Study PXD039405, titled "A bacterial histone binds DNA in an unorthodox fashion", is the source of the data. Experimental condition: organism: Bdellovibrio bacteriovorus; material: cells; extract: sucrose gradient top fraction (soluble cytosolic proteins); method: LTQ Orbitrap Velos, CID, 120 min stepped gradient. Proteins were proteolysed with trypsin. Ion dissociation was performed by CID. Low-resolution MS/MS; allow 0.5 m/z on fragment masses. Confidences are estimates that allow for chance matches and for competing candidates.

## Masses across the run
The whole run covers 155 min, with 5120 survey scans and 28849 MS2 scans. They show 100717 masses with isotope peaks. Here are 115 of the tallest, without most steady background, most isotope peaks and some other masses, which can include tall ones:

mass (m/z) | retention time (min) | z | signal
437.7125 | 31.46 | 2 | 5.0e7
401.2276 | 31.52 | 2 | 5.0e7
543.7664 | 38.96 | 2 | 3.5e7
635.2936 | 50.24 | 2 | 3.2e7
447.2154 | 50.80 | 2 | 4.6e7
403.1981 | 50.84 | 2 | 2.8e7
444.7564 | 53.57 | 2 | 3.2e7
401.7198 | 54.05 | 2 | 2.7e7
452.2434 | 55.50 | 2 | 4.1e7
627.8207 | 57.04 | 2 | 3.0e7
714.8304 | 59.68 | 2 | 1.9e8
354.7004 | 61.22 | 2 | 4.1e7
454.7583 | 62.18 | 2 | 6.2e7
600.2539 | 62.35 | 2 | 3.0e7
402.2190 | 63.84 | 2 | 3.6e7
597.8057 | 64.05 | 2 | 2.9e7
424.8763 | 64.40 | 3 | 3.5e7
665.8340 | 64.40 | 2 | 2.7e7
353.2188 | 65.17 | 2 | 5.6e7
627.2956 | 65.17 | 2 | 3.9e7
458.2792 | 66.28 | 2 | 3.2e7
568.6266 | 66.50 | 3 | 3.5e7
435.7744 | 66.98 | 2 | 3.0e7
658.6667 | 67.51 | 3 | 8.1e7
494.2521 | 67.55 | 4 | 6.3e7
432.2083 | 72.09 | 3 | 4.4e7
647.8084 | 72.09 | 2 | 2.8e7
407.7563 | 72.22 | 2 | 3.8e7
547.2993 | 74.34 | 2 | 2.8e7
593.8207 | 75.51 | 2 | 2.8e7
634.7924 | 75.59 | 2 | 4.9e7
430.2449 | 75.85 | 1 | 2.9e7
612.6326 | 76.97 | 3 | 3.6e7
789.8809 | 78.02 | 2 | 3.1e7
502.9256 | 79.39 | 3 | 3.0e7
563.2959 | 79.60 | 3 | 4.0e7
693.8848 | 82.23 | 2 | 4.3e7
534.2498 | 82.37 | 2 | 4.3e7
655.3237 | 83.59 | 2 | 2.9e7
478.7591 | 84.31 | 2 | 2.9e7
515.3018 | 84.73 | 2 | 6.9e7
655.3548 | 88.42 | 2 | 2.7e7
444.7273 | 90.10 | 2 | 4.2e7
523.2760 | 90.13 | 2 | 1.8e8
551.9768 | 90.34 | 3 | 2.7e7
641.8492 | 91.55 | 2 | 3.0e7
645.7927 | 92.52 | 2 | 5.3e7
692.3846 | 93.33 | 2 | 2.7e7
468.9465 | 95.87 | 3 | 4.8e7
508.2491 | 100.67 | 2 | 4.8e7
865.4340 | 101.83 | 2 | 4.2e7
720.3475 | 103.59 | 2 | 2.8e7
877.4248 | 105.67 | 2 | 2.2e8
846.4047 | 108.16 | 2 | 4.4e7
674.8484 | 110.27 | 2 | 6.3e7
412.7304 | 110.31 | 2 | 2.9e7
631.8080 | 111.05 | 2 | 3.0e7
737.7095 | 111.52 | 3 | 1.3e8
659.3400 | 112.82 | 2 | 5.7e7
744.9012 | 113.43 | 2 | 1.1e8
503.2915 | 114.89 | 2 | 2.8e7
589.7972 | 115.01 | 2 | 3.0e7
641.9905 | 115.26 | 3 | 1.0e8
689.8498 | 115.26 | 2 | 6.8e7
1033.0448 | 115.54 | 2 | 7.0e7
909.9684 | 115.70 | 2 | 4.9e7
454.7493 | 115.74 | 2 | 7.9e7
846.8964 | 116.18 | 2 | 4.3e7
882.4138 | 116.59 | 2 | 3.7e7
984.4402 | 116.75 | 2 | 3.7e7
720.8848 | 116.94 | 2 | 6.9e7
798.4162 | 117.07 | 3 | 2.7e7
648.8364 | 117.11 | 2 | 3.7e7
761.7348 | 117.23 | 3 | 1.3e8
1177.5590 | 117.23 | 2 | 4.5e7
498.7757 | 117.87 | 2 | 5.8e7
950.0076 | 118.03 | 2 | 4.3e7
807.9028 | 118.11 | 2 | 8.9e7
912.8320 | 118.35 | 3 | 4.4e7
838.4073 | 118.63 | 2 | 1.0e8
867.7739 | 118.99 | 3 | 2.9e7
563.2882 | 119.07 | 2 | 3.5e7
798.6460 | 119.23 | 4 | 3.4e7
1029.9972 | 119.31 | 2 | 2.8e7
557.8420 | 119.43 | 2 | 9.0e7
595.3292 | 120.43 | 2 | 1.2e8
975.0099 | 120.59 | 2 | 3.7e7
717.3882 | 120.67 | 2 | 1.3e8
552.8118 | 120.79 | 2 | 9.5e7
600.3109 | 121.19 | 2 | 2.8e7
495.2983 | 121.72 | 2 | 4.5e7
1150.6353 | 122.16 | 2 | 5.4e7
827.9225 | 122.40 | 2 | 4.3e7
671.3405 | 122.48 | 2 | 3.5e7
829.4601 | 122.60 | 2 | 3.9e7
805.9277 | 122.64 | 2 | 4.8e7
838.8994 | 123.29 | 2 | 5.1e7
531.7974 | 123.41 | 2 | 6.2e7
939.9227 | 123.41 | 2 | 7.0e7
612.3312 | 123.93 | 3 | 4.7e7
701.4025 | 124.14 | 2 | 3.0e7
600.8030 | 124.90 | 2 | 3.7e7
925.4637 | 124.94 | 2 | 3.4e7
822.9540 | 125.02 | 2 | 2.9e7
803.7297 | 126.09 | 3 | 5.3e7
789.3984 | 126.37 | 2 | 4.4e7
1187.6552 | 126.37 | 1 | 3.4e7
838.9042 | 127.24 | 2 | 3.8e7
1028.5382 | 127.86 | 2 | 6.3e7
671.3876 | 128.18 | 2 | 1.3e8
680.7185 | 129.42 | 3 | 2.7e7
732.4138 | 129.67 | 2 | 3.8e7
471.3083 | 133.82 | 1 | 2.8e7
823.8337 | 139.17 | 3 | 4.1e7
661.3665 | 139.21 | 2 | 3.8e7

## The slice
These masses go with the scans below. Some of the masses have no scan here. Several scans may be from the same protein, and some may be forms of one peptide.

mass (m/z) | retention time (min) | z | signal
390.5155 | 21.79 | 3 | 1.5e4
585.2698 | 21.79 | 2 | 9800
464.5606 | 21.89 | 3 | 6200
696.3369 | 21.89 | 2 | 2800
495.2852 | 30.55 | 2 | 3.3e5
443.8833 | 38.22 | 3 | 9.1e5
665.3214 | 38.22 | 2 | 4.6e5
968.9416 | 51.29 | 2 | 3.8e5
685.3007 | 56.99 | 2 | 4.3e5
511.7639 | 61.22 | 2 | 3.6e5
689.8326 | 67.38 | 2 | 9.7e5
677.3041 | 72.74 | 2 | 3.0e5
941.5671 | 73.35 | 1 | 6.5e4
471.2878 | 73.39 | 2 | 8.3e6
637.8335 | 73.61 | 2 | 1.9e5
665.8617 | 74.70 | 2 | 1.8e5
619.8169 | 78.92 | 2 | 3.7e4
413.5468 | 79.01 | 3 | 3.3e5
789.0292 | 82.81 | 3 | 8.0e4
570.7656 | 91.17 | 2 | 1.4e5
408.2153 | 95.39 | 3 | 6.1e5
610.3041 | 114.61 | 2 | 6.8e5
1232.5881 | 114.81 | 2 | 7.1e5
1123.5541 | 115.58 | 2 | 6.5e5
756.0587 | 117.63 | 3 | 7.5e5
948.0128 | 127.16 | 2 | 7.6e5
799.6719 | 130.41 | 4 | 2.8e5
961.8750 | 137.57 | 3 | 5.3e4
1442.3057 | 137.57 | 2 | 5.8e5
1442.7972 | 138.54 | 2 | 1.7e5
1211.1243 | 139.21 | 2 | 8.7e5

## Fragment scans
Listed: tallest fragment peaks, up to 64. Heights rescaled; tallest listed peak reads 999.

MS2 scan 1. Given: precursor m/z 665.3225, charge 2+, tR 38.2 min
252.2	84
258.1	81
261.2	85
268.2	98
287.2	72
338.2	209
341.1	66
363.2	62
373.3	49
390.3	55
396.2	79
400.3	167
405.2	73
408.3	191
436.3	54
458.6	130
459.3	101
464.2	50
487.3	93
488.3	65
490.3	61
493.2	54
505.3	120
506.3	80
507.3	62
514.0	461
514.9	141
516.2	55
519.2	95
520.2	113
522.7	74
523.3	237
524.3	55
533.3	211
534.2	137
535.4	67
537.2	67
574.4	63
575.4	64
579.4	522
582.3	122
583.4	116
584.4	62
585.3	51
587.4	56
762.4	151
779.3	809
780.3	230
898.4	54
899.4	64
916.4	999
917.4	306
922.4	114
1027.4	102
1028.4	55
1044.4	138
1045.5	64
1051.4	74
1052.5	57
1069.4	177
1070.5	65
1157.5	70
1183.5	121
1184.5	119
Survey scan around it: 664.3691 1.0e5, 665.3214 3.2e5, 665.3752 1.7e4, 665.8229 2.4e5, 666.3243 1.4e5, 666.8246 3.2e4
Candidates, best first:
- ATLQHNPC(cam)FNK, probability 98%
Source protein: MotA/TolQ/ExbB proton channel domain-containing protein (Bd1168, Q6MNS0)
Peaks accounted for: y7 at 916.4 | y6 at 779.3 | y9^2+ at 579.4 | y7 M+1 at 917.4 | y6 M+1 at 780.3 | b5-18 at 533.3 | y3 at 408.3 | b9 at 1069.4 | b7 at 762.4 | y8 at 1044.4 | y7^2+ at 458.6 | b10 at 1183.5 | b8 at 922.4 | y8-17 at 1027.4 | b3-18 at 268.2 | y2 at 261.2 | a3 at 258.1 | b4-18 at 396.2 | y8^2+ at 522.7 | b9-18 at 1051.4 | y9 at 1157.5 | b9 M+1 at 1070.5 | y8 M+1 at 1045.5 | y7-17 at 899.4 | y8-17 M+1 at 1028.4 | y7-18 at 898.4

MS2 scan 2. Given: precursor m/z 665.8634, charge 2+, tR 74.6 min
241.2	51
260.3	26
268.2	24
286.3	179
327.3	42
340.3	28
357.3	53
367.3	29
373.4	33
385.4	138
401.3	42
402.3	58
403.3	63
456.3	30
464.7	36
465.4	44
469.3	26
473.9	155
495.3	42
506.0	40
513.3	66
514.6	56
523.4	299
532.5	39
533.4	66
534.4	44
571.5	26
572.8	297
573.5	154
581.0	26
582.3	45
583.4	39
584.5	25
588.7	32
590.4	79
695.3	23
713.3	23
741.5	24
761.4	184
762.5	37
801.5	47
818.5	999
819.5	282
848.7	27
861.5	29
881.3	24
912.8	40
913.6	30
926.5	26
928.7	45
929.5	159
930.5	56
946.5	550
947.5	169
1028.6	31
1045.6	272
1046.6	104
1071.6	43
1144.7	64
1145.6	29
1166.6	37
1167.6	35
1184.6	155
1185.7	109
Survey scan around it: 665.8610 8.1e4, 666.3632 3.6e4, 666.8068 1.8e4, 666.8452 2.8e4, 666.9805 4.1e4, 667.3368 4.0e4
Candidates, best first:
- SVVVQGNGGC(cam)LLK, probability 99%
Source protein: DUF4382 domain-containing protein (Bd2913, Q6MJ70)
Peaks accounted for: y8 at 818.5 | y9 at 946.5 | y10^2+ at 523.4 | y11^2+ at 572.8 | y8 M+1 at 819.5 | y10 at 1045.6 | y7 at 761.4 | b3 at 286.3 | y9 M+1 at 947.5 | y9-17 at 929.5 | y9^2+ at 473.9 | b12 at 1184.6 | b4 at 385.4 | b12 M+1 at 1185.7 | y10 M+1 at 1046.6 | y5 at 590.4 | y4 at 533.4 | b5 at 513.3 | y11 at 1144.7 | a4 at 357.3 | y8-17 at 801.5 | b11 at 1071.6 | b5-18 at 495.3 | y7 M+1 at 762.5 | b12-18 at 1166.6 | y3 at 373.4 | y10-17 at 1028.6 | b4-18 at 367.3 | y11 M+1 at 1145.6 | y2 at 260.3 | b3-18 at 268.2 | b8 at 741.5

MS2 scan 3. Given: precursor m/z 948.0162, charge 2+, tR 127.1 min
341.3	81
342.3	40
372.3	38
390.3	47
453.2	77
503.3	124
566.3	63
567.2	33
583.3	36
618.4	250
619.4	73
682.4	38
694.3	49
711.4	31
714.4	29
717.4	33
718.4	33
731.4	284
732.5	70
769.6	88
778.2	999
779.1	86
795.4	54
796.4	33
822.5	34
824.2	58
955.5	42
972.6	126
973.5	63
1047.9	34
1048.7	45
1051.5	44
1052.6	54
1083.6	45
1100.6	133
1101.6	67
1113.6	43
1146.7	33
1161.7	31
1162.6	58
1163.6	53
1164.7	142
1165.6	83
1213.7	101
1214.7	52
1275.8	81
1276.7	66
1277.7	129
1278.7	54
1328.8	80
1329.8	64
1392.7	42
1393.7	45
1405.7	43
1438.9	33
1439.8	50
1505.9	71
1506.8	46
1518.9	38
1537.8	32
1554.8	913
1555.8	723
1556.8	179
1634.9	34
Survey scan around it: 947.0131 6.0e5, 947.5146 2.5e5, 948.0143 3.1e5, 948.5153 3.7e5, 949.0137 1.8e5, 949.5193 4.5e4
Candidates, best first:
- VIQPEDLQQILDLENK, probability 99%
Source protein: N-acetyltransferase domain-containing protein (Bd0206, Q6MR88)
Peaks accounted for: y13^2+ at 778.2 | y13 at 1554.8 | y13 M+1 at 1555.8 | y6 at 731.4 | y5 at 618.4 | b10 at 1164.7 | y9 at 1100.6 | b11 at 1277.7 | y8 at 972.6 | y4 at 503.3 | y10 at 1213.7 | b10 M+1 at 1165.6 | b3 at 341.3 | y11 at 1328.8 | y5 M+1 at 619.4 | b13 at 1505.9 | y6 M+1 at 732.5 | y9 M+1 at 1101.6 | y11 M+1 at 1329.8 | y8 M+1 at 973.5 | b11 M+1 at 1278.7 | b7 at 795.4 | y10 M+1 at 1214.7 | y12-18 at 1439.8 | y3 at 390.3 | b13 M+1 at 1506.8 | b12 M+1 at 1393.7 | y9-17 at 1083.6 | b9 at 1051.5 | b12 at 1392.7 | y8-17 at 955.5 | b6 at 682.4 | y3-18 at 372.3 | b14 at 1634.9 | b7 M+1 at 796.4 | b10-18 at 1146.7 | y13-17 at 1537.8 | y6-17 at 714.4

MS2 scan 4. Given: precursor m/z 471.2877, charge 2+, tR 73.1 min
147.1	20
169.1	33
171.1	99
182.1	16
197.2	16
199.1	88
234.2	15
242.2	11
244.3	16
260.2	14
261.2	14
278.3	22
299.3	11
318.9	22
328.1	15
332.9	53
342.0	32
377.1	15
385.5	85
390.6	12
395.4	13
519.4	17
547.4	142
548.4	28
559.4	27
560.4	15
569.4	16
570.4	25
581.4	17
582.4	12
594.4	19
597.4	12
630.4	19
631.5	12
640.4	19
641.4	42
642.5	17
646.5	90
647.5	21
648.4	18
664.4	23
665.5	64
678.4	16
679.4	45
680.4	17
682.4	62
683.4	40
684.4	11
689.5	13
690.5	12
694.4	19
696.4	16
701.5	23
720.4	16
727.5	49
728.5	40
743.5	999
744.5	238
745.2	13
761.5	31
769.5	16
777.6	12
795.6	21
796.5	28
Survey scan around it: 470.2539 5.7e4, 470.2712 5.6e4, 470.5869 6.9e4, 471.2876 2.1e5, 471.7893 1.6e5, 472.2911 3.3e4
Candidates, best first:
- TPPVSSLIK, probability 99%
Source protein: Large ribosomal subunit protein uL11 (rplK, P62432)
Peaks accounted for: y7 at 743.5 | y7 M+1 at 744.5 | y5 at 547.4 | a2 at 171.1 | y6 at 646.5 | b2 at 199.1 | b7 at 682.4 | y5 M+1 at 548.4 | b7-18 at 664.4 | b3-18 at 278.3 | y6 M+1 at 647.5 | b8 at 795.6

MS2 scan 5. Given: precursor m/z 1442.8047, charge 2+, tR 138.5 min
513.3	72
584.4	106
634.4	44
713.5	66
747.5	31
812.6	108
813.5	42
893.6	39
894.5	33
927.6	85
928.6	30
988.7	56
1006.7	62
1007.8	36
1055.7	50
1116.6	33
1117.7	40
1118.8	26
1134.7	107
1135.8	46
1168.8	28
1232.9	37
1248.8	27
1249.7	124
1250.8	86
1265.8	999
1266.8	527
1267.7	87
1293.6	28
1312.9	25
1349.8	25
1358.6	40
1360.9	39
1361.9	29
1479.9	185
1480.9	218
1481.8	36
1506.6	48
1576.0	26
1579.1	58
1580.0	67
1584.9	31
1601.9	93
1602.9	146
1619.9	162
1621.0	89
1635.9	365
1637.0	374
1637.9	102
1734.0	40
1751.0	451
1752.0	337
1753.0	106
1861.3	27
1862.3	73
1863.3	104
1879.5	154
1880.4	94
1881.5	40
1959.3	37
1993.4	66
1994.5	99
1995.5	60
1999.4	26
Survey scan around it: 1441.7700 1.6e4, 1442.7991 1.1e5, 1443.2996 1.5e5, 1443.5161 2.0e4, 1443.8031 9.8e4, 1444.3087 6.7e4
Candidates, best first:
- GLGPVDLLQLQN(deam)GVTLPLQDVEAPAGIR, probability 99%
Source protein: DUF4382 domain-containing protein (Bd2913, Q6MJ70)
Peaks accounted for: y12 at 1265.8 | y12 M+1 at 1266.8 | y17 at 1751.0 | y16 M+1 at 1637.0 | y16 at 1635.9 | y17 M+1 at 1752.0 | y14 at 1479.9 | b16 at 1619.9 | b16-17 at 1602.9 | b12 at 1249.7 | y8 at 812.6 | b11 at 1134.7 | y6 at 584.4 | b16-18 at 1601.9 | b16 M+1 at 1621.0 | b12 M+1 at 1250.8 | y9 at 927.6 | y5 at 513.3 | y7 at 713.5 | b10 at 1006.7 | b10-18 at 988.7 | y10 at 1055.7 | b11 M+1 at 1135.8 | b7-18 at 634.4 | y8 M+1 at 813.5 | b11-17 at 1117.7 | y17-17 at 1734.0 | y13-18 at 1360.9 | b9 at 893.6 | b10 M+1 at 1007.8 | b11-18 at 1116.6 | b8-18 at 747.5 | y9 M+1 at 928.6 | y13-18 M+1 at 1361.9 | y11 at 1168.8 | y12-17 at 1248.8 | b11-17 M+1 at 1118.8

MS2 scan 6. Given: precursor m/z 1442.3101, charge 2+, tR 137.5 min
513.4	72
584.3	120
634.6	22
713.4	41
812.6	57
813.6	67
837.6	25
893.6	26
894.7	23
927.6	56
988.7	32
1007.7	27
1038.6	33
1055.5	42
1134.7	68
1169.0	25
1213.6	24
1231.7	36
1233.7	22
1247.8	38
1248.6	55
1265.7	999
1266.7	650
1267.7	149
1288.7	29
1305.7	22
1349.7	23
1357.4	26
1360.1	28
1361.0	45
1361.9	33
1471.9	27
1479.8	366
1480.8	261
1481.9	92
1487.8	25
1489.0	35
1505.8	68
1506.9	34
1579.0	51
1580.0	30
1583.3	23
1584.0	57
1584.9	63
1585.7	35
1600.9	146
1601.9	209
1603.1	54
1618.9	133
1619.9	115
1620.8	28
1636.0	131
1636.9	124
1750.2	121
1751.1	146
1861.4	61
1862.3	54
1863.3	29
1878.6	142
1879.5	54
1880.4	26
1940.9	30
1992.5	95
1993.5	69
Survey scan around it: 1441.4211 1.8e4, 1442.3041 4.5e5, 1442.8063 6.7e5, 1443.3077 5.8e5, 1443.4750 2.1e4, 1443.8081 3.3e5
Against scan 5, this peptide measures about 0.99 Da lighter. Recurring here: that scan's y6, y7, y8, y9, y10, y12, y14 and y16.
Candidates, best first:
- GLGPVDLLQLQNGVTLPLQDVEAPAGIR, probability 99%
Source protein: DUF4382 domain-containing protein (Bd2913, Q6MJ70)
Peaks accounted for: y12 at 1265.7 | y12 M+1 at 1266.7 | y14 at 1479.8 | y14 M+1 at 1480.8 | b16-17 at 1601.9 | b16-18 at 1600.9 | b16 at 1618.9 | y16 at 1636.0 | y16 M+1 at 1636.9 | y6 at 584.3 | b16 M+1 at 1619.9 | y5 at 513.4 | b11 at 1134.7 | b15 at 1505.8 | y8 at 812.6 | y9 at 927.6 | b16-17 M+1 at 1603.1 | y15 at 1579.0 | y10 at 1055.5 | y7 at 713.4 | b12-17 at 1231.7 | b15 M+1 at 1506.9 | y10-17 at 1038.6 | b10-18 at 988.7 | y15 M+1 at 1580.0 | b13-17 at 1288.7 | b9 at 893.6 | y26^2+ at 1357.4 | b15-18 at 1487.8 | b13 at 1305.7

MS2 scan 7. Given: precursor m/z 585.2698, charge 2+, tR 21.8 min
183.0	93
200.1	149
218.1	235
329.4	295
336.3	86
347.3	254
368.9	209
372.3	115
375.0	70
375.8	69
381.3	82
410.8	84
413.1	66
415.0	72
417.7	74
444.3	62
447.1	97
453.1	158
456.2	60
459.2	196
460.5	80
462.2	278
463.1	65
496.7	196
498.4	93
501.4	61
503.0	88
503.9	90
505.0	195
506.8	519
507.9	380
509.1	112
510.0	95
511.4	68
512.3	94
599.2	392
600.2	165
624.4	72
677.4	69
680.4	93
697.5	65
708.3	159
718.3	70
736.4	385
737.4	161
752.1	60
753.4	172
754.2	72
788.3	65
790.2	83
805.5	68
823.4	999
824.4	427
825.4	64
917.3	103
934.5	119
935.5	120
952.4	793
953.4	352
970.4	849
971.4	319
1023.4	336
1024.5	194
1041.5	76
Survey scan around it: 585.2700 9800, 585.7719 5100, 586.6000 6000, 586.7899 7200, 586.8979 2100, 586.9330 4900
Candidates, best first:
- AQFSHHDEAK, probability 99%
Source protein: Purine-binding chemotaxis protein CheW (cheW, Q6MHR9)
Peaks accounted for: y7 at 823.4 | y8 at 970.4 | b8 at 952.4 | y7 M+1 at 824.4 | y5 at 599.2 | y6 at 736.4 | b8 M+1 at 953.4 | b9 at 1023.4 | y8 M+1 at 971.4 | y4 at 462.2 | y3 or b3 at 347.3 | y2 at 218.1 | y6^2+ at 368.9 | b9 M+1 at 1024.5 | y5 M+1 at 600.2 | y6 M+1 at 737.4 | b6 at 708.3 | b2 at 200.1 | b9^2+ at 512.3 | b2-17 at 183.0 | a6 at 680.4 | y6-18 at 718.3 | y4 M+1 at 463.1 | y4-18 at 444.3

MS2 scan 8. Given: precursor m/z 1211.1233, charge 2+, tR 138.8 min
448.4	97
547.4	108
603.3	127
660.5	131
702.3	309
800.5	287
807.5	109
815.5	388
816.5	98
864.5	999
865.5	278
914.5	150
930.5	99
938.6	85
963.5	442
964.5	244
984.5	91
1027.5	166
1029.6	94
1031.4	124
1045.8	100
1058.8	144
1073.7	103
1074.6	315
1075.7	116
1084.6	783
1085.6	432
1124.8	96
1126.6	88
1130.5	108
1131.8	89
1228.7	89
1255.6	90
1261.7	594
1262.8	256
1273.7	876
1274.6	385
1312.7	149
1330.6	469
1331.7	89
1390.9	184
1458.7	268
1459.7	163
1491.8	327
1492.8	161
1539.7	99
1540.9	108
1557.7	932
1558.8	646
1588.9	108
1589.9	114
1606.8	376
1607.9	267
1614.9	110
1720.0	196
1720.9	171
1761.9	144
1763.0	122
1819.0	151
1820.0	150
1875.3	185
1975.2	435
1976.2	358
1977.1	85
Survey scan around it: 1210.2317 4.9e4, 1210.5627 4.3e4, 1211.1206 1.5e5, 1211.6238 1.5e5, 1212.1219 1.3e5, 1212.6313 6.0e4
Candidates, best first:
- DTC(cam)IIVIDTEIGQVGM(ox)IVDSVK, probability 99%
Source protein: Purine-binding chemotaxis protein CheW (cheW, Q6MHR9)
Peaks accounted for: y8 at 864.5 | b14 at 1557.7 | b11 at 1273.7 | b14 M+1 at 1558.8 | y12 at 1261.7 | b12 at 1330.6 | y9 at 963.5 | b7 at 815.5 | b11 M+1 at 1274.6 | y15 at 1606.8 | y14 at 1491.8 | y10-17 at 1074.6 | b6 at 702.3 | y8 M+1 at 865.5 | b13 at 1458.7 | y15 M+1 at 1607.9 | y12 M+1 at 1262.8 | y9 M+1 at 964.5 | y16 at 1720.0 | y13 at 1390.9 | y16 M+1 at 1720.9 | b13 M+1 at 1459.7 | y14 M+1 at 1492.8 | y17 at 1819.0 | y17 M+1 at 1820.0 | b12-18 at 1312.7 | b16 at 1761.9 | y6 at 660.5 | b5 at 603.3 | b9 at 1031.4 | b16 M+1 at 1763.0 | y10-17 M+1 at 1075.7 | b15 at 1614.9 | y7 at 807.5 | y5 at 547.4 | b14-17 at 1540.9 | y11-18 at 1130.5 | y10-18 at 1073.7 | b14-18 at 1539.7 | b8 at 930.5 | b7 M+1 at 816.5 | y4 at 448.4 | b11-18 at 1255.6 | b12 M+1 at 1331.7

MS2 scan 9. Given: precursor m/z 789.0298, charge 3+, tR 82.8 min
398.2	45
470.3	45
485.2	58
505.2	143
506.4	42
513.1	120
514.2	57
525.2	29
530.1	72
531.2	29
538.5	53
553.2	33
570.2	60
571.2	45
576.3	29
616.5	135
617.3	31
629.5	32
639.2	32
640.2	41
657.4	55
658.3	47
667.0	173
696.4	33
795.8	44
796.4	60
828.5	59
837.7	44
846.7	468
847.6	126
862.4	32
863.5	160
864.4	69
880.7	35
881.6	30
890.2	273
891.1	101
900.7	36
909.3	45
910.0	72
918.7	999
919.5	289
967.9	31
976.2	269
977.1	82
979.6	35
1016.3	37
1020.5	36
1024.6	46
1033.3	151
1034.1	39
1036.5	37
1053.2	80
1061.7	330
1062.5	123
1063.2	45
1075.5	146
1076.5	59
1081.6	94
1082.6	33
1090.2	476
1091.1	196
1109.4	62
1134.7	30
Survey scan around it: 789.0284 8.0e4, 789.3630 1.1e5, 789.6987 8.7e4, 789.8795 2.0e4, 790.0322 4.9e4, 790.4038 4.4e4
Candidates, best first:
- WGGNDGSTEETRPDSVTAPNFK, probability 99%
Source protein: Lipoprotein (Bd1248, Q6MNK3)
Peaks accounted for: y17^2+ at 918.7 | y21^2+ at 1090.2 | y15^2+ at 846.7 | y20^2+ at 1061.7 | y16^2+ at 890.2 | y18^2+ at 976.2 | y12^2+ at 667.0 | y8 at 863.5 | y19^2+ or b10 at 1033.3 | y10 at 1075.5 | y4 at 505.2 | y11^2+ at 616.5 | b5-17 at 513.1 | b5 at 530.1 | y8 M+1 at 864.4 | b6-17 at 570.2 | y10 M+1 at 1076.5 | y4 M+1 at 506.4 | b10-17 at 1016.3 | b20^2+ at 1036.5 | b19^2+ at 979.6 | b5 M+1 at 531.2 | y5 at 576.3

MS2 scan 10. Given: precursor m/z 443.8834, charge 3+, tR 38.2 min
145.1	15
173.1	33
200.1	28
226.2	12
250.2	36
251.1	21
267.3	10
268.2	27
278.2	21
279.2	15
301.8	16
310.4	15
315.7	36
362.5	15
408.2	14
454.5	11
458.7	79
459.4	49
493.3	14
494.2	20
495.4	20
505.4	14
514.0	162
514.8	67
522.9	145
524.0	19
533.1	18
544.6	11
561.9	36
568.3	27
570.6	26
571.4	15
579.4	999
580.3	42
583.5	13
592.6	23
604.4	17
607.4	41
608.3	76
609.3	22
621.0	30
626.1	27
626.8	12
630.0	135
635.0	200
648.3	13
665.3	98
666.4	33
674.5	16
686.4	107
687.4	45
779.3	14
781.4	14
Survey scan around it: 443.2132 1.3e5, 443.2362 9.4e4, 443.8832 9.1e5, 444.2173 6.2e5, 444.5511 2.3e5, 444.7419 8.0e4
Same neutral mass as scan 1, in a different charge state and at about the same time. The peaks in common include that scan's y7^2+, y8^2+ and y9^2+.
Candidates, best first:
- ATLQHNPC(cam)FNK, probability 99%
Source protein: MotA/TolQ/ExbB proton channel domain-containing protein (Bd1168, Q6MNS0)
Peaks accounted for: y9^2+ at 579.4 | y8-18^2+ or y8-17^2+ at 514.0 | y8^2+ at 522.9 | y10^2+ at 630.0 | y5 or b6 at 665.3 | y7^2+ at 458.7 | b2 at 173.1 | b3-18 at 268.2 | y4 at 568.3

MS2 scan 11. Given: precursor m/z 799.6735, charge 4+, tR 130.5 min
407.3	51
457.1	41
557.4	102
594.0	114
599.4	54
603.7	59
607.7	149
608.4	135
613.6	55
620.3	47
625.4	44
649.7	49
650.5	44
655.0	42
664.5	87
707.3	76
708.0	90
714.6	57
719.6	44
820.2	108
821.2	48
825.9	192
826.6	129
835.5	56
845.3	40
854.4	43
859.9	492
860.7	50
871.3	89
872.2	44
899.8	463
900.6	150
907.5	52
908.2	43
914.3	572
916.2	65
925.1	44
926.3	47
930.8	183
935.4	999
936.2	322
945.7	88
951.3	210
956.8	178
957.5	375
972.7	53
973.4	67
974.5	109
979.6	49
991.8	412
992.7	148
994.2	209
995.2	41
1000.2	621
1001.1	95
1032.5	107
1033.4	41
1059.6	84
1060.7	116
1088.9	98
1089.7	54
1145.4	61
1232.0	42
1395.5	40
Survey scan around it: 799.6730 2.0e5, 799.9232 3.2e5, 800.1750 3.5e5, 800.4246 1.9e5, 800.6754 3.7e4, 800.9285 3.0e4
Candidates, best first:
- TPEEYTGELGHIAGTELRPLGPELLDFLK, probability 99%
Source protein: Putative molybdopterin biosynthesis protein (Bd1302, Q6MNF5)
Peaks accounted for: y17^2+ at 935.4 | y27^3+ at 1000.2 | y25^3+ at 914.3 | y24^3+ at 859.9 | y16^2+ at 899.8 | y18^2+ at 991.8 | y23^3+ at 825.9 | b26^3+ at 930.8 | b11^2+ at 607.7 | y8 at 974.5 | y28^3+ at 1032.5 | y20^2+ at 1088.9 | y15^2+ at 871.3 | b12^2+ at 664.5 | y21^2+ at 1145.4 | b8 at 907.5 | y3 at 407.3 | b5 at 620.3 | b4 at 457.1 | b26^2+ at 1395.5

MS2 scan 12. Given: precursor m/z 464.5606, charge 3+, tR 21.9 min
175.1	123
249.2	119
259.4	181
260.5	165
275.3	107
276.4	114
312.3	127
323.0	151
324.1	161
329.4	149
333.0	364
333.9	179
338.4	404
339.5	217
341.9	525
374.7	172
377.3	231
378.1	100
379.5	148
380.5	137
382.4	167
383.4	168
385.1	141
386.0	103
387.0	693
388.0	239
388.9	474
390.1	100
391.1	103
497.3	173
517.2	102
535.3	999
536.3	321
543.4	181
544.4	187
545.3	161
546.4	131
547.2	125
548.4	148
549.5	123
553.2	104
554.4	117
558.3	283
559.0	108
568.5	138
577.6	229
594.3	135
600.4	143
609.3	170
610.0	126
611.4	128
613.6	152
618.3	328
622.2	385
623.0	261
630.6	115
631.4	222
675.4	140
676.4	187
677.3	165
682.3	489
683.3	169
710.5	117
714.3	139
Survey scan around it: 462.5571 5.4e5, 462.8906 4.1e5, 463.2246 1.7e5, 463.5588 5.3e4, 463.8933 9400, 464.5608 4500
Candidates, best first:
- RKPDNVM(ox)SASDR, probability 99%
Source protein: MotA/TolQ/ExbB proton channel domain-containing protein (Bd1168, Q6MNS0)
Peaks accounted for: y5 at 535.3 | y6^2+ at 341.9 | y6 at 682.3 | y11^2+ at 618.3 | y5 M+1 at 536.3 | y3 at 377.3 | b4 at 497.3 | y6 M+1 at 683.3 | b3 or y7-18^2+ at 382.4 | b5 at 611.4 | y1 at 175.1 | b6 at 710.5 | y10^2+ at 554.4 | y7^2+ at 391.1

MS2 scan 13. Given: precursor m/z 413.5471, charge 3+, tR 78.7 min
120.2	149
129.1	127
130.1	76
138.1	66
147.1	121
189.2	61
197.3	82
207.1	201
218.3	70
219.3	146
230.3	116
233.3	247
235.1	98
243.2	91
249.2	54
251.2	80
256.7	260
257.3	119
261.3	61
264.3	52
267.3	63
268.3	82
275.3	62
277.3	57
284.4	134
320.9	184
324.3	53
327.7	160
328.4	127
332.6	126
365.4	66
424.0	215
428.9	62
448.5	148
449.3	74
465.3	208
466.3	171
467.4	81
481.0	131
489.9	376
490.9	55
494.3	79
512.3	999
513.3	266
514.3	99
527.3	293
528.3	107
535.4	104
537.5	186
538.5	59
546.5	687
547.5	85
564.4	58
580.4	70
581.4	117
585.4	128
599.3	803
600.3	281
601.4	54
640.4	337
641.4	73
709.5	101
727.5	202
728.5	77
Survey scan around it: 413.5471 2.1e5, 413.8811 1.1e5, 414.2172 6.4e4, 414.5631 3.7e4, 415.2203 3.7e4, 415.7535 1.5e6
Candidates, best first:
- FLHEISFAM(ox)K, probability 99%
Source protein: MotA/TolQ/ExbB proton channel domain-containing protein (Bd1168, Q6MNS0)
Peaks accounted for: y4 at 512.3 | y5 at 599.3 | y9^2+ at 546.5 | y8^2+ at 489.9 | b5 at 640.4 | b4 at 527.3 | y5 M+1 at 600.3 | y4 M+1 at 513.3 | y4^2+ at 256.7 | b6 at 727.5 | b5^2+ at 320.9 | y1-18 at 129.1 | y1 at 147.1 | b4 M+1 at 528.3 | b2-18 at 243.2 | y4-18 at 494.3 | b6 M+1 at 728.5 | b5 M+1 at 641.4 | b2 at 261.3 | y2-17 at 277.3 | b4^2+ at 264.3

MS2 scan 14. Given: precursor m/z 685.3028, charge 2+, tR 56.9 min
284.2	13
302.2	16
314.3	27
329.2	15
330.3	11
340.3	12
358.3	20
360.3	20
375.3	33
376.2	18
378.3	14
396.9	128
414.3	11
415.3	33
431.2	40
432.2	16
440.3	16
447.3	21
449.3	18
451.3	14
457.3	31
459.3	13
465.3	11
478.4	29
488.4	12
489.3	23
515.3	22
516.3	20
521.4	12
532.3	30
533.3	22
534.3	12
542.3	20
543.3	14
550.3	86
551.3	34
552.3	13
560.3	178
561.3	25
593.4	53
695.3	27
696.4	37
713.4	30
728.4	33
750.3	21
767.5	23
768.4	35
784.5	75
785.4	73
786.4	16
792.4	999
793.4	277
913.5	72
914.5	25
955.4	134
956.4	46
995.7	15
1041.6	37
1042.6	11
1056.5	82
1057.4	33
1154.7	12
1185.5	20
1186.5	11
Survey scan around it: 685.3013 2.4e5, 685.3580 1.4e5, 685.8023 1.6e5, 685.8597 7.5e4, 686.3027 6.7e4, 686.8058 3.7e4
Candidates, best first:
- LAETYPDEM(ox)ER, probability 99%
Source protein: N-acetyltransferase domain-containing protein (Bd0206, Q6MR88)
Peaks accounted for: y6 at 792.4 | y6 M+1 at 793.4 | b5-18 at 560.3 | y7 at 955.4 | y6^2+ at 396.9 | a5 at 550.3 | y8 at 1056.5 | y9^2+ at 593.4 | y7 M+1 at 956.4 | y8 M+1 at 1057.4 | b4 at 415.3 | y7^2+ at 478.4 | y5 at 695.3 | b3 at 314.3 | b5-18 M+1 at 561.3 | y9 at 1185.5 | y9 M+1 at 1186.5

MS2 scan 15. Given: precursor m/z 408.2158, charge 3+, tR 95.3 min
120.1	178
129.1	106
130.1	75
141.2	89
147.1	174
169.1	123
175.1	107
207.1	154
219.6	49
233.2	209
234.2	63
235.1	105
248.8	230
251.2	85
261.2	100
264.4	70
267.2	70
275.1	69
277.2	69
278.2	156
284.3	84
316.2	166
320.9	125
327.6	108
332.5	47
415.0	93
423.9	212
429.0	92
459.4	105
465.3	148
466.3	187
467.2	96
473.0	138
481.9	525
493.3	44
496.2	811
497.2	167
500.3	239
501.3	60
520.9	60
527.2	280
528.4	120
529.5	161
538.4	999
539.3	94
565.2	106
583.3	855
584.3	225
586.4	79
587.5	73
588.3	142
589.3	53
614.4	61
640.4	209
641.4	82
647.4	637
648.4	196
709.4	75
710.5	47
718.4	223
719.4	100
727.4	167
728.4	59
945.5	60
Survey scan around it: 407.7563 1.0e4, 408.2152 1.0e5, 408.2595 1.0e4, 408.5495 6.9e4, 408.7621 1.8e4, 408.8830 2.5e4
Against scan 13, this peptide measures about 15.99 Da lighter. Shared peaks include that scan's b2, b4, b5, b5^2+, b6 and y1. Moved by the same mass, divided by the ion's charge: scan 13's y4 to 496.2, y4^2+ to 248.8, y5 to 583.3, y8^2+ to 481.9, y9^2+ to 538.4.
Candidates, best first:
- FLHEISFAMK, probability 99%
Source protein: MotA/TolQ/ExbB proton channel domain-containing protein (Bd1168, Q6MNS0)
Peaks accounted for: y9^2+ at 538.4 | y5 at 583.3 | y4 at 496.2 | y8^2+ at 481.9 | b4 at 527.2 | y4^2+ at 248.8 | y5 M+1 at 584.3 | a2 at 233.2 | b5 at 640.4 | F immonium at 120.1 | y1 at 147.1 | b6 at 727.4 | y4 M+1 at 497.2 | y2 at 278.2 | b5^2+ at 320.9 | b4 M+1 at 528.4 | y3^2+ at 175.1 | y5-18 at 565.2 | y1-18 at 129.1 | b2 at 261.2 | b5 M+1 at 641.4 | b6-18 at 709.4 | b8 at 945.5 | b6 M+1 at 728.4

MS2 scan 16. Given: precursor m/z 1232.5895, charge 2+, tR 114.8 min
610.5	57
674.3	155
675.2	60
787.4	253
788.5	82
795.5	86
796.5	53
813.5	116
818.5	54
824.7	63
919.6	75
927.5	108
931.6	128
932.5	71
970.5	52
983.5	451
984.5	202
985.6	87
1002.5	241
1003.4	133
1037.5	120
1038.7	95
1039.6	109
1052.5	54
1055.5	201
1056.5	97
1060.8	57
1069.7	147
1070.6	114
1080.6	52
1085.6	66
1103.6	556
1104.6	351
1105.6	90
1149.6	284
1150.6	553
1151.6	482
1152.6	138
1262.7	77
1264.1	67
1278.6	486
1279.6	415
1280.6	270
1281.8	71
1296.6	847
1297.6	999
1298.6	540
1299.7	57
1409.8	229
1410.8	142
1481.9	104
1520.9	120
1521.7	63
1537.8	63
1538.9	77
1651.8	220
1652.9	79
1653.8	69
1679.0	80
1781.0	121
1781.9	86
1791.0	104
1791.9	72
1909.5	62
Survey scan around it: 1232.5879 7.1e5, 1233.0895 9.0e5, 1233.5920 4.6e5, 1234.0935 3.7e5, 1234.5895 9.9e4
Candidates, best first:
- EVVDLQENQIEPSPVLGNEHAM(ox), probability 95%
Source protein: Purine-binding chemotaxis protein CheW (cheW, Q6MHR9)
Peaks accounted for: b11 at 1297.6 | y12 at 1296.6 | b11 M+1 at 1298.6 | y9 at 983.5 | y11-18 at 1149.6 | y7 at 787.4 | y18-18^2+ at 1002.5 | y13 at 1409.8 | y15 at 1651.8 | y9 M+1 at 984.5 | b9 at 1055.5 | y6 at 674.3 | y13 M+1 at 1410.8 | y16 at 1781.0 | b9-18 at 1037.5 | b7 at 813.5 | b8 at 927.5 | b13 at 1481.9 | b16 at 1791.0 | b9 M+1 at 1056.5 | b9-18 M+1 at 1038.7 | b7-18 at 795.5 | y16 M+1 at 1781.9 | y7 M+1 at 788.5 | y15 M+1 at 1652.9 | b16 M+1 at 1791.9 | y14 at 1537.8 | y6 M+1 at 675.2 | y10-18 at 1052.5

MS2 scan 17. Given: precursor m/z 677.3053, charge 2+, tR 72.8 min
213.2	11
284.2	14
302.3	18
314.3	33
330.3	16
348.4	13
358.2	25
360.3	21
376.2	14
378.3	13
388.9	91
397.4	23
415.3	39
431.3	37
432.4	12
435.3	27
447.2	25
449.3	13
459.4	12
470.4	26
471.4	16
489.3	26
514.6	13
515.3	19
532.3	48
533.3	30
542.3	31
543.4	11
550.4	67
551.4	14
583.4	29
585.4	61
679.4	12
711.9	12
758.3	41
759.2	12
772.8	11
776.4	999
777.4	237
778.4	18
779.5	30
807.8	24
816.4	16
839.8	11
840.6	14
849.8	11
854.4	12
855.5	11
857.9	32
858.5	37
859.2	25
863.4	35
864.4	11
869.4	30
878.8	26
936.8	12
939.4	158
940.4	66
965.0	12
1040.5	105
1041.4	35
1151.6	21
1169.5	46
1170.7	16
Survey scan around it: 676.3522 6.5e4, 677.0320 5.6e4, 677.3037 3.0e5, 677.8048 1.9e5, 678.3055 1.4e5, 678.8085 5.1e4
Against scan 14, the neutral mass is about 16.00 Da lighter. The peaks in common include that scan's b3 and b4. Moved by the same mass, divided by the ion's charge: scan 14's y6 to 776.4, y6^2+ to 388.9, y7 to 939.4, y7^2+ to 470.4, y8 to 1040.5.
Candidates, best first:
- LAETYPDEMER, probability 98%
Source protein: N-acetyltransferase domain-containing protein (Bd0206, Q6MR88)
Peaks accounted for: y6 at 776.4 | y6 M+1 at 777.4 | y7 at 939.4 | y8 at 1040.5 | y6^2+ at 388.9 | a5 at 550.4 | y7 M+1 at 940.4 | y9^2+ at 585.4 | y9 at 1169.5 | y6-18 at 758.3 | b4 at 415.3 | y8 M+1 at 1041.4 | b3 at 314.3 | y3 at 435.3 | y7^2+ at 470.4 | b4-18 at 397.4 | y9 M+1 at 1170.7 | y6-18 M+1 at 759.2

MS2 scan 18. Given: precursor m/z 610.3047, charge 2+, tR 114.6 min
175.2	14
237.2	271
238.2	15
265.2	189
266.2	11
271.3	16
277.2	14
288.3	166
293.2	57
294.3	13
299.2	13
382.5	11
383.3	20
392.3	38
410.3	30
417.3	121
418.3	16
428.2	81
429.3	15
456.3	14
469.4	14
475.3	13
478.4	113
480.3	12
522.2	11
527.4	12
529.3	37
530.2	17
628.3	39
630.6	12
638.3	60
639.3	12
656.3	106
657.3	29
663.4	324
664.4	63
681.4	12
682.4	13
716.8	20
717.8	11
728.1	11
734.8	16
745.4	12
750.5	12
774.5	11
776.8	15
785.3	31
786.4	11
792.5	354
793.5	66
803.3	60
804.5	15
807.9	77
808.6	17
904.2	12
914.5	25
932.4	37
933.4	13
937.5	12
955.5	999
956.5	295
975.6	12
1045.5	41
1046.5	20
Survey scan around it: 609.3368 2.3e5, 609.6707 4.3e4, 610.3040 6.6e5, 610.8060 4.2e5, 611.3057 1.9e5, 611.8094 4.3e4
Candidates, best first:
- TYYEVFEIR, probability 99%
Source protein: MotA/TolQ/ExbB proton channel domain-containing protein (Bd1168, Q6MNS0)
Peaks accounted for: y7 at 955.5 | y6 at 792.5 | y5 at 663.4 | y7 M+1 at 956.5 | a2 at 237.2 | b2 at 265.2 | y2 at 288.3 | y3 at 417.3 | y7^2+ at 478.4 | b5 at 656.3 | b3 at 428.2 | y6 M+1 at 793.5 | y5 M+1 at 664.4 | b5-18 at 638.3 | b6 at 803.3 | b8 at 1045.5 | a5 at 628.3 | b7 at 932.4 | a4 at 529.3 | b6-18 at 785.3 | b3-18 at 410.3 | b5 M+1 at 657.3 | b7-18 at 914.5 | b8 M+1 at 1046.5 | y3 M+1 at 418.3 | b6 M+1 at 804.5 | b3 M+1 at 429.3 | b7 M+1 at 933.4 | b5-18 M+1 at 639.3 | b6-18 M+1 at 786.4

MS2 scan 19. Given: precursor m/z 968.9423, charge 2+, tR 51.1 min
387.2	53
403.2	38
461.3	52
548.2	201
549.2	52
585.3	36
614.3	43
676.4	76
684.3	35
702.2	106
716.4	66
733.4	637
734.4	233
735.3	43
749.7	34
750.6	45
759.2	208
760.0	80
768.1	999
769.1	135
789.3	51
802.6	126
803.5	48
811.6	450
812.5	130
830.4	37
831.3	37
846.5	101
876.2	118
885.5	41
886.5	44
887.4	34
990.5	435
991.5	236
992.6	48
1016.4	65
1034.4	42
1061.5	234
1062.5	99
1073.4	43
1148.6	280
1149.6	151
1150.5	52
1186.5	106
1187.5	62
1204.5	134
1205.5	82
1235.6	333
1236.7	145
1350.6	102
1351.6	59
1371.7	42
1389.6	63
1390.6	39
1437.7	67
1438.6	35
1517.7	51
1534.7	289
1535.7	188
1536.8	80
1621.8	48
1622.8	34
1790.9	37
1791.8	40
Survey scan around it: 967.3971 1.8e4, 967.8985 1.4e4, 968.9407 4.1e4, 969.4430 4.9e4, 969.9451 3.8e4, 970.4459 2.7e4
Candidates, best first:
- VSESPSDSSASGLGQSNAEK, probability 99%
Source protein: DUF4382 domain-containing protein (Bd2913, Q6MJ70)
Peaks accounted for: y16^2+ at 768.1 | y7 at 733.4 | y17^2+ at 811.6 | y10 at 990.5 | y13 at 1235.6 | y16 at 1534.7 | y12 at 1148.6 | y10 M+1 at 991.5 | y11 at 1061.5 | y7 M+1 at 734.4 | y5 at 548.2 | y16 M+1 at 1535.7 | y12 M+1 at 1149.6 | y13 M+1 at 1236.7 | b13 at 1204.5 | y17-18^2+ at 802.6 | y18^2+ or b9 at 876.2 | b7 at 702.2 | b13-18 at 1186.5 | y14 at 1350.6 | y8 at 846.5 | y11 M+1 at 1062.5 | b13 M+1 at 1205.5 | y6 at 676.4 | y15 at 1437.7 | y7-17 at 716.4 | b11-18 at 1016.4 | b15 at 1389.6 | b13-18 M+1 at 1187.5 | y14 M+1 at 1351.6 | y5 M+1 at 549.2 | y4 at 461.3 | y16-17 at 1517.7 | b8 at 789.3 | y17 at 1621.8 | y9-17 at 886.5 | b12-18 at 1073.4 | b15-18 at 1371.7 | b11 at 1034.4 | y9-18 at 885.5 | b19 M+1 at 1791.8 | b15 M+1 at 1390.6 | b4 at 403.2 | b19 at 1790.9 | y15 M+1 at 1438.6 | b7-18 at 684.3 | y17 M+1 at 1622.8

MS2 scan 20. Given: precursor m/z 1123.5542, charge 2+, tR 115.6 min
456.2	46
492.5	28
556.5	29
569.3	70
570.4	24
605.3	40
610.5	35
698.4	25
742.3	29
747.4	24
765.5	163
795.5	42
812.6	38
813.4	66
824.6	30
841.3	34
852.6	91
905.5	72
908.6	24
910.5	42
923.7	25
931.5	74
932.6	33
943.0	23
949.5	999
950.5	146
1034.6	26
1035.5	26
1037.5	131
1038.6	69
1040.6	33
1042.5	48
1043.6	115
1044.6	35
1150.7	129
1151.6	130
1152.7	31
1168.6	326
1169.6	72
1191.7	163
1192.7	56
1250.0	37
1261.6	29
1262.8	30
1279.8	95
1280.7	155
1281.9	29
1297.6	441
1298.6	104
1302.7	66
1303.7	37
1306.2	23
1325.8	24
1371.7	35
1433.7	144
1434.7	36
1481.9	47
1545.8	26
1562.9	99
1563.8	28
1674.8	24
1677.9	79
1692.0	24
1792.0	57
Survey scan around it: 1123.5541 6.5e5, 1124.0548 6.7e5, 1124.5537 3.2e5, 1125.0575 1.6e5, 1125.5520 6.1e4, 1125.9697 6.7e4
Relative to scan 16, this peptide measures about 218.07 Da lighter. Recurring here: scan 16's b7 and b11. Moved by the same mass: scan 16's y6 to 456.2 (y4 here), y7 to 569.3 (y5 here), y9 to 765.5 (y7 here), y13 to 1191.7 (y11 here), y15 to 1433.7 (y13 here).
Candidates, best first:
- EVVDLQENQIEPSPVLGNEH, probability 99%
Source protein: Purine-binding chemotaxis protein CheW (cheW, Q6MHR9)
Peaks accounted for: y9 at 949.5 | b11 at 1297.6 | b10 at 1168.6 | y11 at 1191.7 | y7 at 765.5 | b11-17 at 1280.7 | y9 M+1 at 950.5 | y13 at 1433.7 | b9-18 at 1037.5 | b10-17 at 1151.6 | b10-18 at 1150.7 | b11 M+1 at 1298.6 | y14 at 1562.9 | b11-18 at 1279.8 | y8 at 852.6 | b15 at 1677.9 | y9-18 at 931.5 | b10 M+1 at 1169.6 | y5 at 569.3 | y12-17 at 1302.7 | b7 at 813.4 | y11 M+1 at 1192.7 | y4 at 456.2 | b7-18 at 795.5 | b8-17 at 910.5 | y12-17 M+1 at 1303.7 | y13 M+1 at 1434.7 | y9-18 M+1 at 932.6 | b10-17 M+1 at 1152.7 | b11-17 M+1 at 1281.9 | y14 M+1 at 1563.8 | y14-17 at 1545.8 | y7-18 at 747.4 | y5 M+1 at 570.4

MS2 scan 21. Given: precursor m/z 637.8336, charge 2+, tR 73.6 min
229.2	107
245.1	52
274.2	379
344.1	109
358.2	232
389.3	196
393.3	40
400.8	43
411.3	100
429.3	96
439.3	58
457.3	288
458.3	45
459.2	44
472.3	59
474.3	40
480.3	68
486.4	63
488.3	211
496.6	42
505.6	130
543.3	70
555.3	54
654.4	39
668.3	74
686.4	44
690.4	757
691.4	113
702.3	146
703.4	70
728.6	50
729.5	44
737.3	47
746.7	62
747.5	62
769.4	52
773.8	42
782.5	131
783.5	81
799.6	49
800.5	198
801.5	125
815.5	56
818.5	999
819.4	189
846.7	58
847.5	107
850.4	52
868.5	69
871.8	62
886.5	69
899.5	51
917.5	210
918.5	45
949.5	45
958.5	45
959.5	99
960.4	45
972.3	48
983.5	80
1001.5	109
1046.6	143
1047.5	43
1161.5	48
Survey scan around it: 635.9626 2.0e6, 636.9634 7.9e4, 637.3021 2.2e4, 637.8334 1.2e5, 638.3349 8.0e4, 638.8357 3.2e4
Candidates, best first:
- IDEVQTTVDVR, probability 99%
Source protein: Uncharacterized protein (Bd0772, Q6MPS2)
Peaks accounted for: y7 at 818.5 | y6 at 690.4 | y2 at 274.2 | b4 at 457.3 | b3 at 358.2 | y4 at 488.3 | y8 at 917.5 | y7-18 at 800.5 | y3 at 389.3 | y7 M+1 at 819.4 | y9 at 1046.6 | y6 M+1 at 691.4 | b9 at 1001.5 | b2 at 229.2 | a4 at 429.3 | b9-18 at 983.5 | b6-18 at 668.3 | b8-18 at 868.5 | b8 at 886.5 | b4-18 at 439.3 | b7-18 at 769.4 | y8-18 at 899.5 | y10 at 1161.5 | y8 M+1 at 918.5 | b4 M+1 at 458.3 | b6 at 686.4 | y9 M+1 at 1047.5

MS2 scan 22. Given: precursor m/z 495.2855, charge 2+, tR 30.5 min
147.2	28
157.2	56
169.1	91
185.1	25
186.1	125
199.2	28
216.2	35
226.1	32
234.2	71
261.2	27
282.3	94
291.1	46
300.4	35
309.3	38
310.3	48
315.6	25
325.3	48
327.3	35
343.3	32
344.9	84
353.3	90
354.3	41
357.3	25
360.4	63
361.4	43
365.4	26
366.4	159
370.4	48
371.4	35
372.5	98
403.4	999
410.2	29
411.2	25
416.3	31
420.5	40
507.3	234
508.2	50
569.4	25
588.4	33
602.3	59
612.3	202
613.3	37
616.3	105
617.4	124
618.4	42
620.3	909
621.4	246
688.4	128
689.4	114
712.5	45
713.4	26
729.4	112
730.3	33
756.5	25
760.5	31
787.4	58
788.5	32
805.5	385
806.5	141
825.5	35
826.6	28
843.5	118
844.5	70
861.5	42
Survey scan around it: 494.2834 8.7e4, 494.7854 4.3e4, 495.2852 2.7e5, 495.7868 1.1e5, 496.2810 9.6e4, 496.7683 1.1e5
Candidates, best first:
- ALK(cam)LESGSK, probability 90%
Source protein: Large ribosomal subunit protein uL11 (rplK, P62432)
Peaks accounted for: y7^2+ at 403.4 | y6 at 620.3 | y7 at 805.5 | y6 M+1 at 621.4 | y5 at 507.3 | b5 at 612.3 | y7 M+1 at 806.5 | b8 at 843.5 | b3-17 at 353.3 | y2 at 234.2 | b8 M+1 at 844.5 | y6-18 at 602.3 | y7-18 at 787.4 | a2 at 157.2 | y5 M+1 at 508.2 | b3 at 370.4 | y3 at 291.1 | b5 M+1 at 613.3 | y2-18 at 216.2 | b8-18 at 825.5 | y1 at 147.2 | b2 at 185.1 | b7 at 756.5

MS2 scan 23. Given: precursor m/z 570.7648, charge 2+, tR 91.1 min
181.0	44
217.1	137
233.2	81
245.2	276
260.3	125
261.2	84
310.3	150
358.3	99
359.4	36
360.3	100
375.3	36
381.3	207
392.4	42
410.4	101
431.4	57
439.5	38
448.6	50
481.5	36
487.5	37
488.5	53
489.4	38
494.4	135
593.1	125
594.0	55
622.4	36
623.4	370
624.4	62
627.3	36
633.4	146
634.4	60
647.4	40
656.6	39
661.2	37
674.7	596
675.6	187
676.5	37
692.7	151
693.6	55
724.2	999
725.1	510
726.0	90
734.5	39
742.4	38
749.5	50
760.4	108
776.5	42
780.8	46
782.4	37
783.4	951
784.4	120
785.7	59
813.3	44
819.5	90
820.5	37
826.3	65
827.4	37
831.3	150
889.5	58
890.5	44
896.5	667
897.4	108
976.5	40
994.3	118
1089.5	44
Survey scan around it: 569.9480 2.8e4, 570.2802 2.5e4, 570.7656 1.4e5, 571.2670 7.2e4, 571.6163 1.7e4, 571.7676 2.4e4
Candidates, best first:
- DELC(cam)ELAYK, probability 99%
Source protein: N-acetyltransferase domain-containing protein (Bd0206, Q6MR88)
Peaks accounted for: y6 at 783.4 | y7 at 896.5 | y5 at 623.4 | b2 at 245.2 | y3 at 381.3 | b7 at 831.3 | y2 at 310.3 | a2 at 217.1 | y4 at 494.4 | y6 M+1 at 784.4 | b8 at 994.3 | b6 at 760.4 | y7 M+1 at 897.4 | b3 at 358.3 | y5 M+1 at 624.4 | y6^2+ at 392.4 | b8-18 at 976.5 | b5 at 647.4 | b6-18 at 742.4

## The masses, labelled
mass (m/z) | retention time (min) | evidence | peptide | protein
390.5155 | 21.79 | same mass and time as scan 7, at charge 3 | AQFSHHDEAK | cheW
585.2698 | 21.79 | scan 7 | AQFSHHDEAK | cheW
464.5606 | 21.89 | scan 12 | RKPDNVM(ox)SASDR | MotA/TolQ/ExbB proton channel domain-containing protein (Q6MNS0)
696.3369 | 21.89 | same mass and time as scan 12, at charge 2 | RKPDNVM(ox)SASDR | MotA/TolQ/ExbB proton channel domain-containing protein (Q6MNS0)
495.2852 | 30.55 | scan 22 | ALK(cam)LESGSK | rplK
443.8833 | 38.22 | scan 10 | ATLQHNPC(cam)FNK | MotA/TolQ/ExbB proton channel domain-containing protein (Q6MNS0)
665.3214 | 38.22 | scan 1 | ATLQHNPC(cam)FNK | MotA/TolQ/ExbB proton channel domain-containing protein (Q6MNS0)
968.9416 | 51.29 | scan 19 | VSESPSDSSASGLGQSNAEK | DUF4382 domain-containing protein (Q6MJ70)
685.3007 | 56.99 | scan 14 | LAETYPDEM(ox)ER | N-acetyltransferase domain-containing protein (Q6MR88)
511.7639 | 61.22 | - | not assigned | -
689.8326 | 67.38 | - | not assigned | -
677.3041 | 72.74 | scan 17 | LAETYPDEMER | N-acetyltransferase domain-containing protein (Q6MR88)
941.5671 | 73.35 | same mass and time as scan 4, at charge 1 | TPPVSSLIK | rplK
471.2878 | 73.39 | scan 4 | TPPVSSLIK | rplK
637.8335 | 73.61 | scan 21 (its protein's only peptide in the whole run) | IDEVQTTVDVR | Uncharacterized protein (Q6MPS2) (rests on one peptide)
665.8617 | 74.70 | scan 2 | SVVVQGNGGC(cam)LLK | DUF4382 domain-containing protein (Q6MJ70)
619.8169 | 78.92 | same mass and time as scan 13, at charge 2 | FLHEISFAM(ox)K | MotA/TolQ/ExbB proton channel domain-containing protein (Q6MNS0)
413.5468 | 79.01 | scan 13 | FLHEISFAM(ox)K | MotA/TolQ/ExbB proton channel domain-containing protein (Q6MNS0)
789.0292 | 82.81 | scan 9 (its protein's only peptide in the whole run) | WGGNDGSTEETRPDSVTAPNFK | Lipoprotein (Q6MNK3) (rests on one peptide)
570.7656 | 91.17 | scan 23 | DELC(cam)ELAYK | N-acetyltransferase domain-containing protein (Q6MR88)
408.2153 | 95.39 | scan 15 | FLHEISFAMK | MotA/TolQ/ExbB proton channel domain-containing protein (Q6MNS0)
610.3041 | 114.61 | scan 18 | TYYEVFEIR | MotA/TolQ/ExbB proton channel domain-containing protein (Q6MNS0)
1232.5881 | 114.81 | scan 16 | EVVDLQENQIEPSPVLGNEHAM(ox) | cheW
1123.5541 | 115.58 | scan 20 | EVVDLQENQIEPSPVLGNEH | cheW
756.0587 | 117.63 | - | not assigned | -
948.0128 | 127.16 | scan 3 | VIQPEDLQQILDLENK | N-acetyltransferase domain-containing protein (Q6MR88)
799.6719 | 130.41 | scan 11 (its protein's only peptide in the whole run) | TPEEYTGELGHIAGTELRPLGPELLDFLK | Putative molybdopterin biosynthesis protein (Q6MNF5) (rests on one peptide)
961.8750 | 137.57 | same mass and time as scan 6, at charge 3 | GLGPVDLLQLQNGVTLPLQDVEAPAGIR | DUF4382 domain-containing protein (Q6MJ70)
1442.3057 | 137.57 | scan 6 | GLGPVDLLQLQNGVTLPLQDVEAPAGIR | DUF4382 domain-containing protein (Q6MJ70)
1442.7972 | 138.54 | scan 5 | GLGPVDLLQLQN(deam)GVTLPLQDVEAPAGIR | DUF4382 domain-containing protein (Q6MJ70)
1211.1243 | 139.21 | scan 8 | DTC(cam)IIVIDTEIGQVGM(ox)IVDSVK | cheW

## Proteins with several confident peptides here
- Scans 1, 10, 12, 13, 15 and 18: 4 peptides of MotA/TolQ/ExbB proton channel domain-containing protein (Bd1168, Q6MNS0). These scans cover residues 78-86, 92-103, 140-150 and 208-217 of its 301 residues.
- Scans 2, 5, 6 and 19: 3 peptides of DUF4382 domain-containing protein (Bd2913, Q6MJ70). These scans cover residues 40-59, 102-129 and 191-203 of its 327 residues.
- Scans 3, 14, 17 and 23: 3 peptides of N-acetyltransferase domain-containing protein (Bd0206, Q6MR88). These scans cover residues 7-22, 24-34 and 101-109 of its 151 residues.
- Scans 4 and 22: 2 peptides of Large ribosomal subunit protein uL11 (rplK, P62432). These scans cover residues 72-80 and 82-90 of its 140 residues.
- Scans 7, 8, 16 and 20: 4 peptides of Purine-binding chemotaxis protein CheW (cheW, Q6MHR9). These scans cover residues 79-122 and 154-163 of its 165 residues.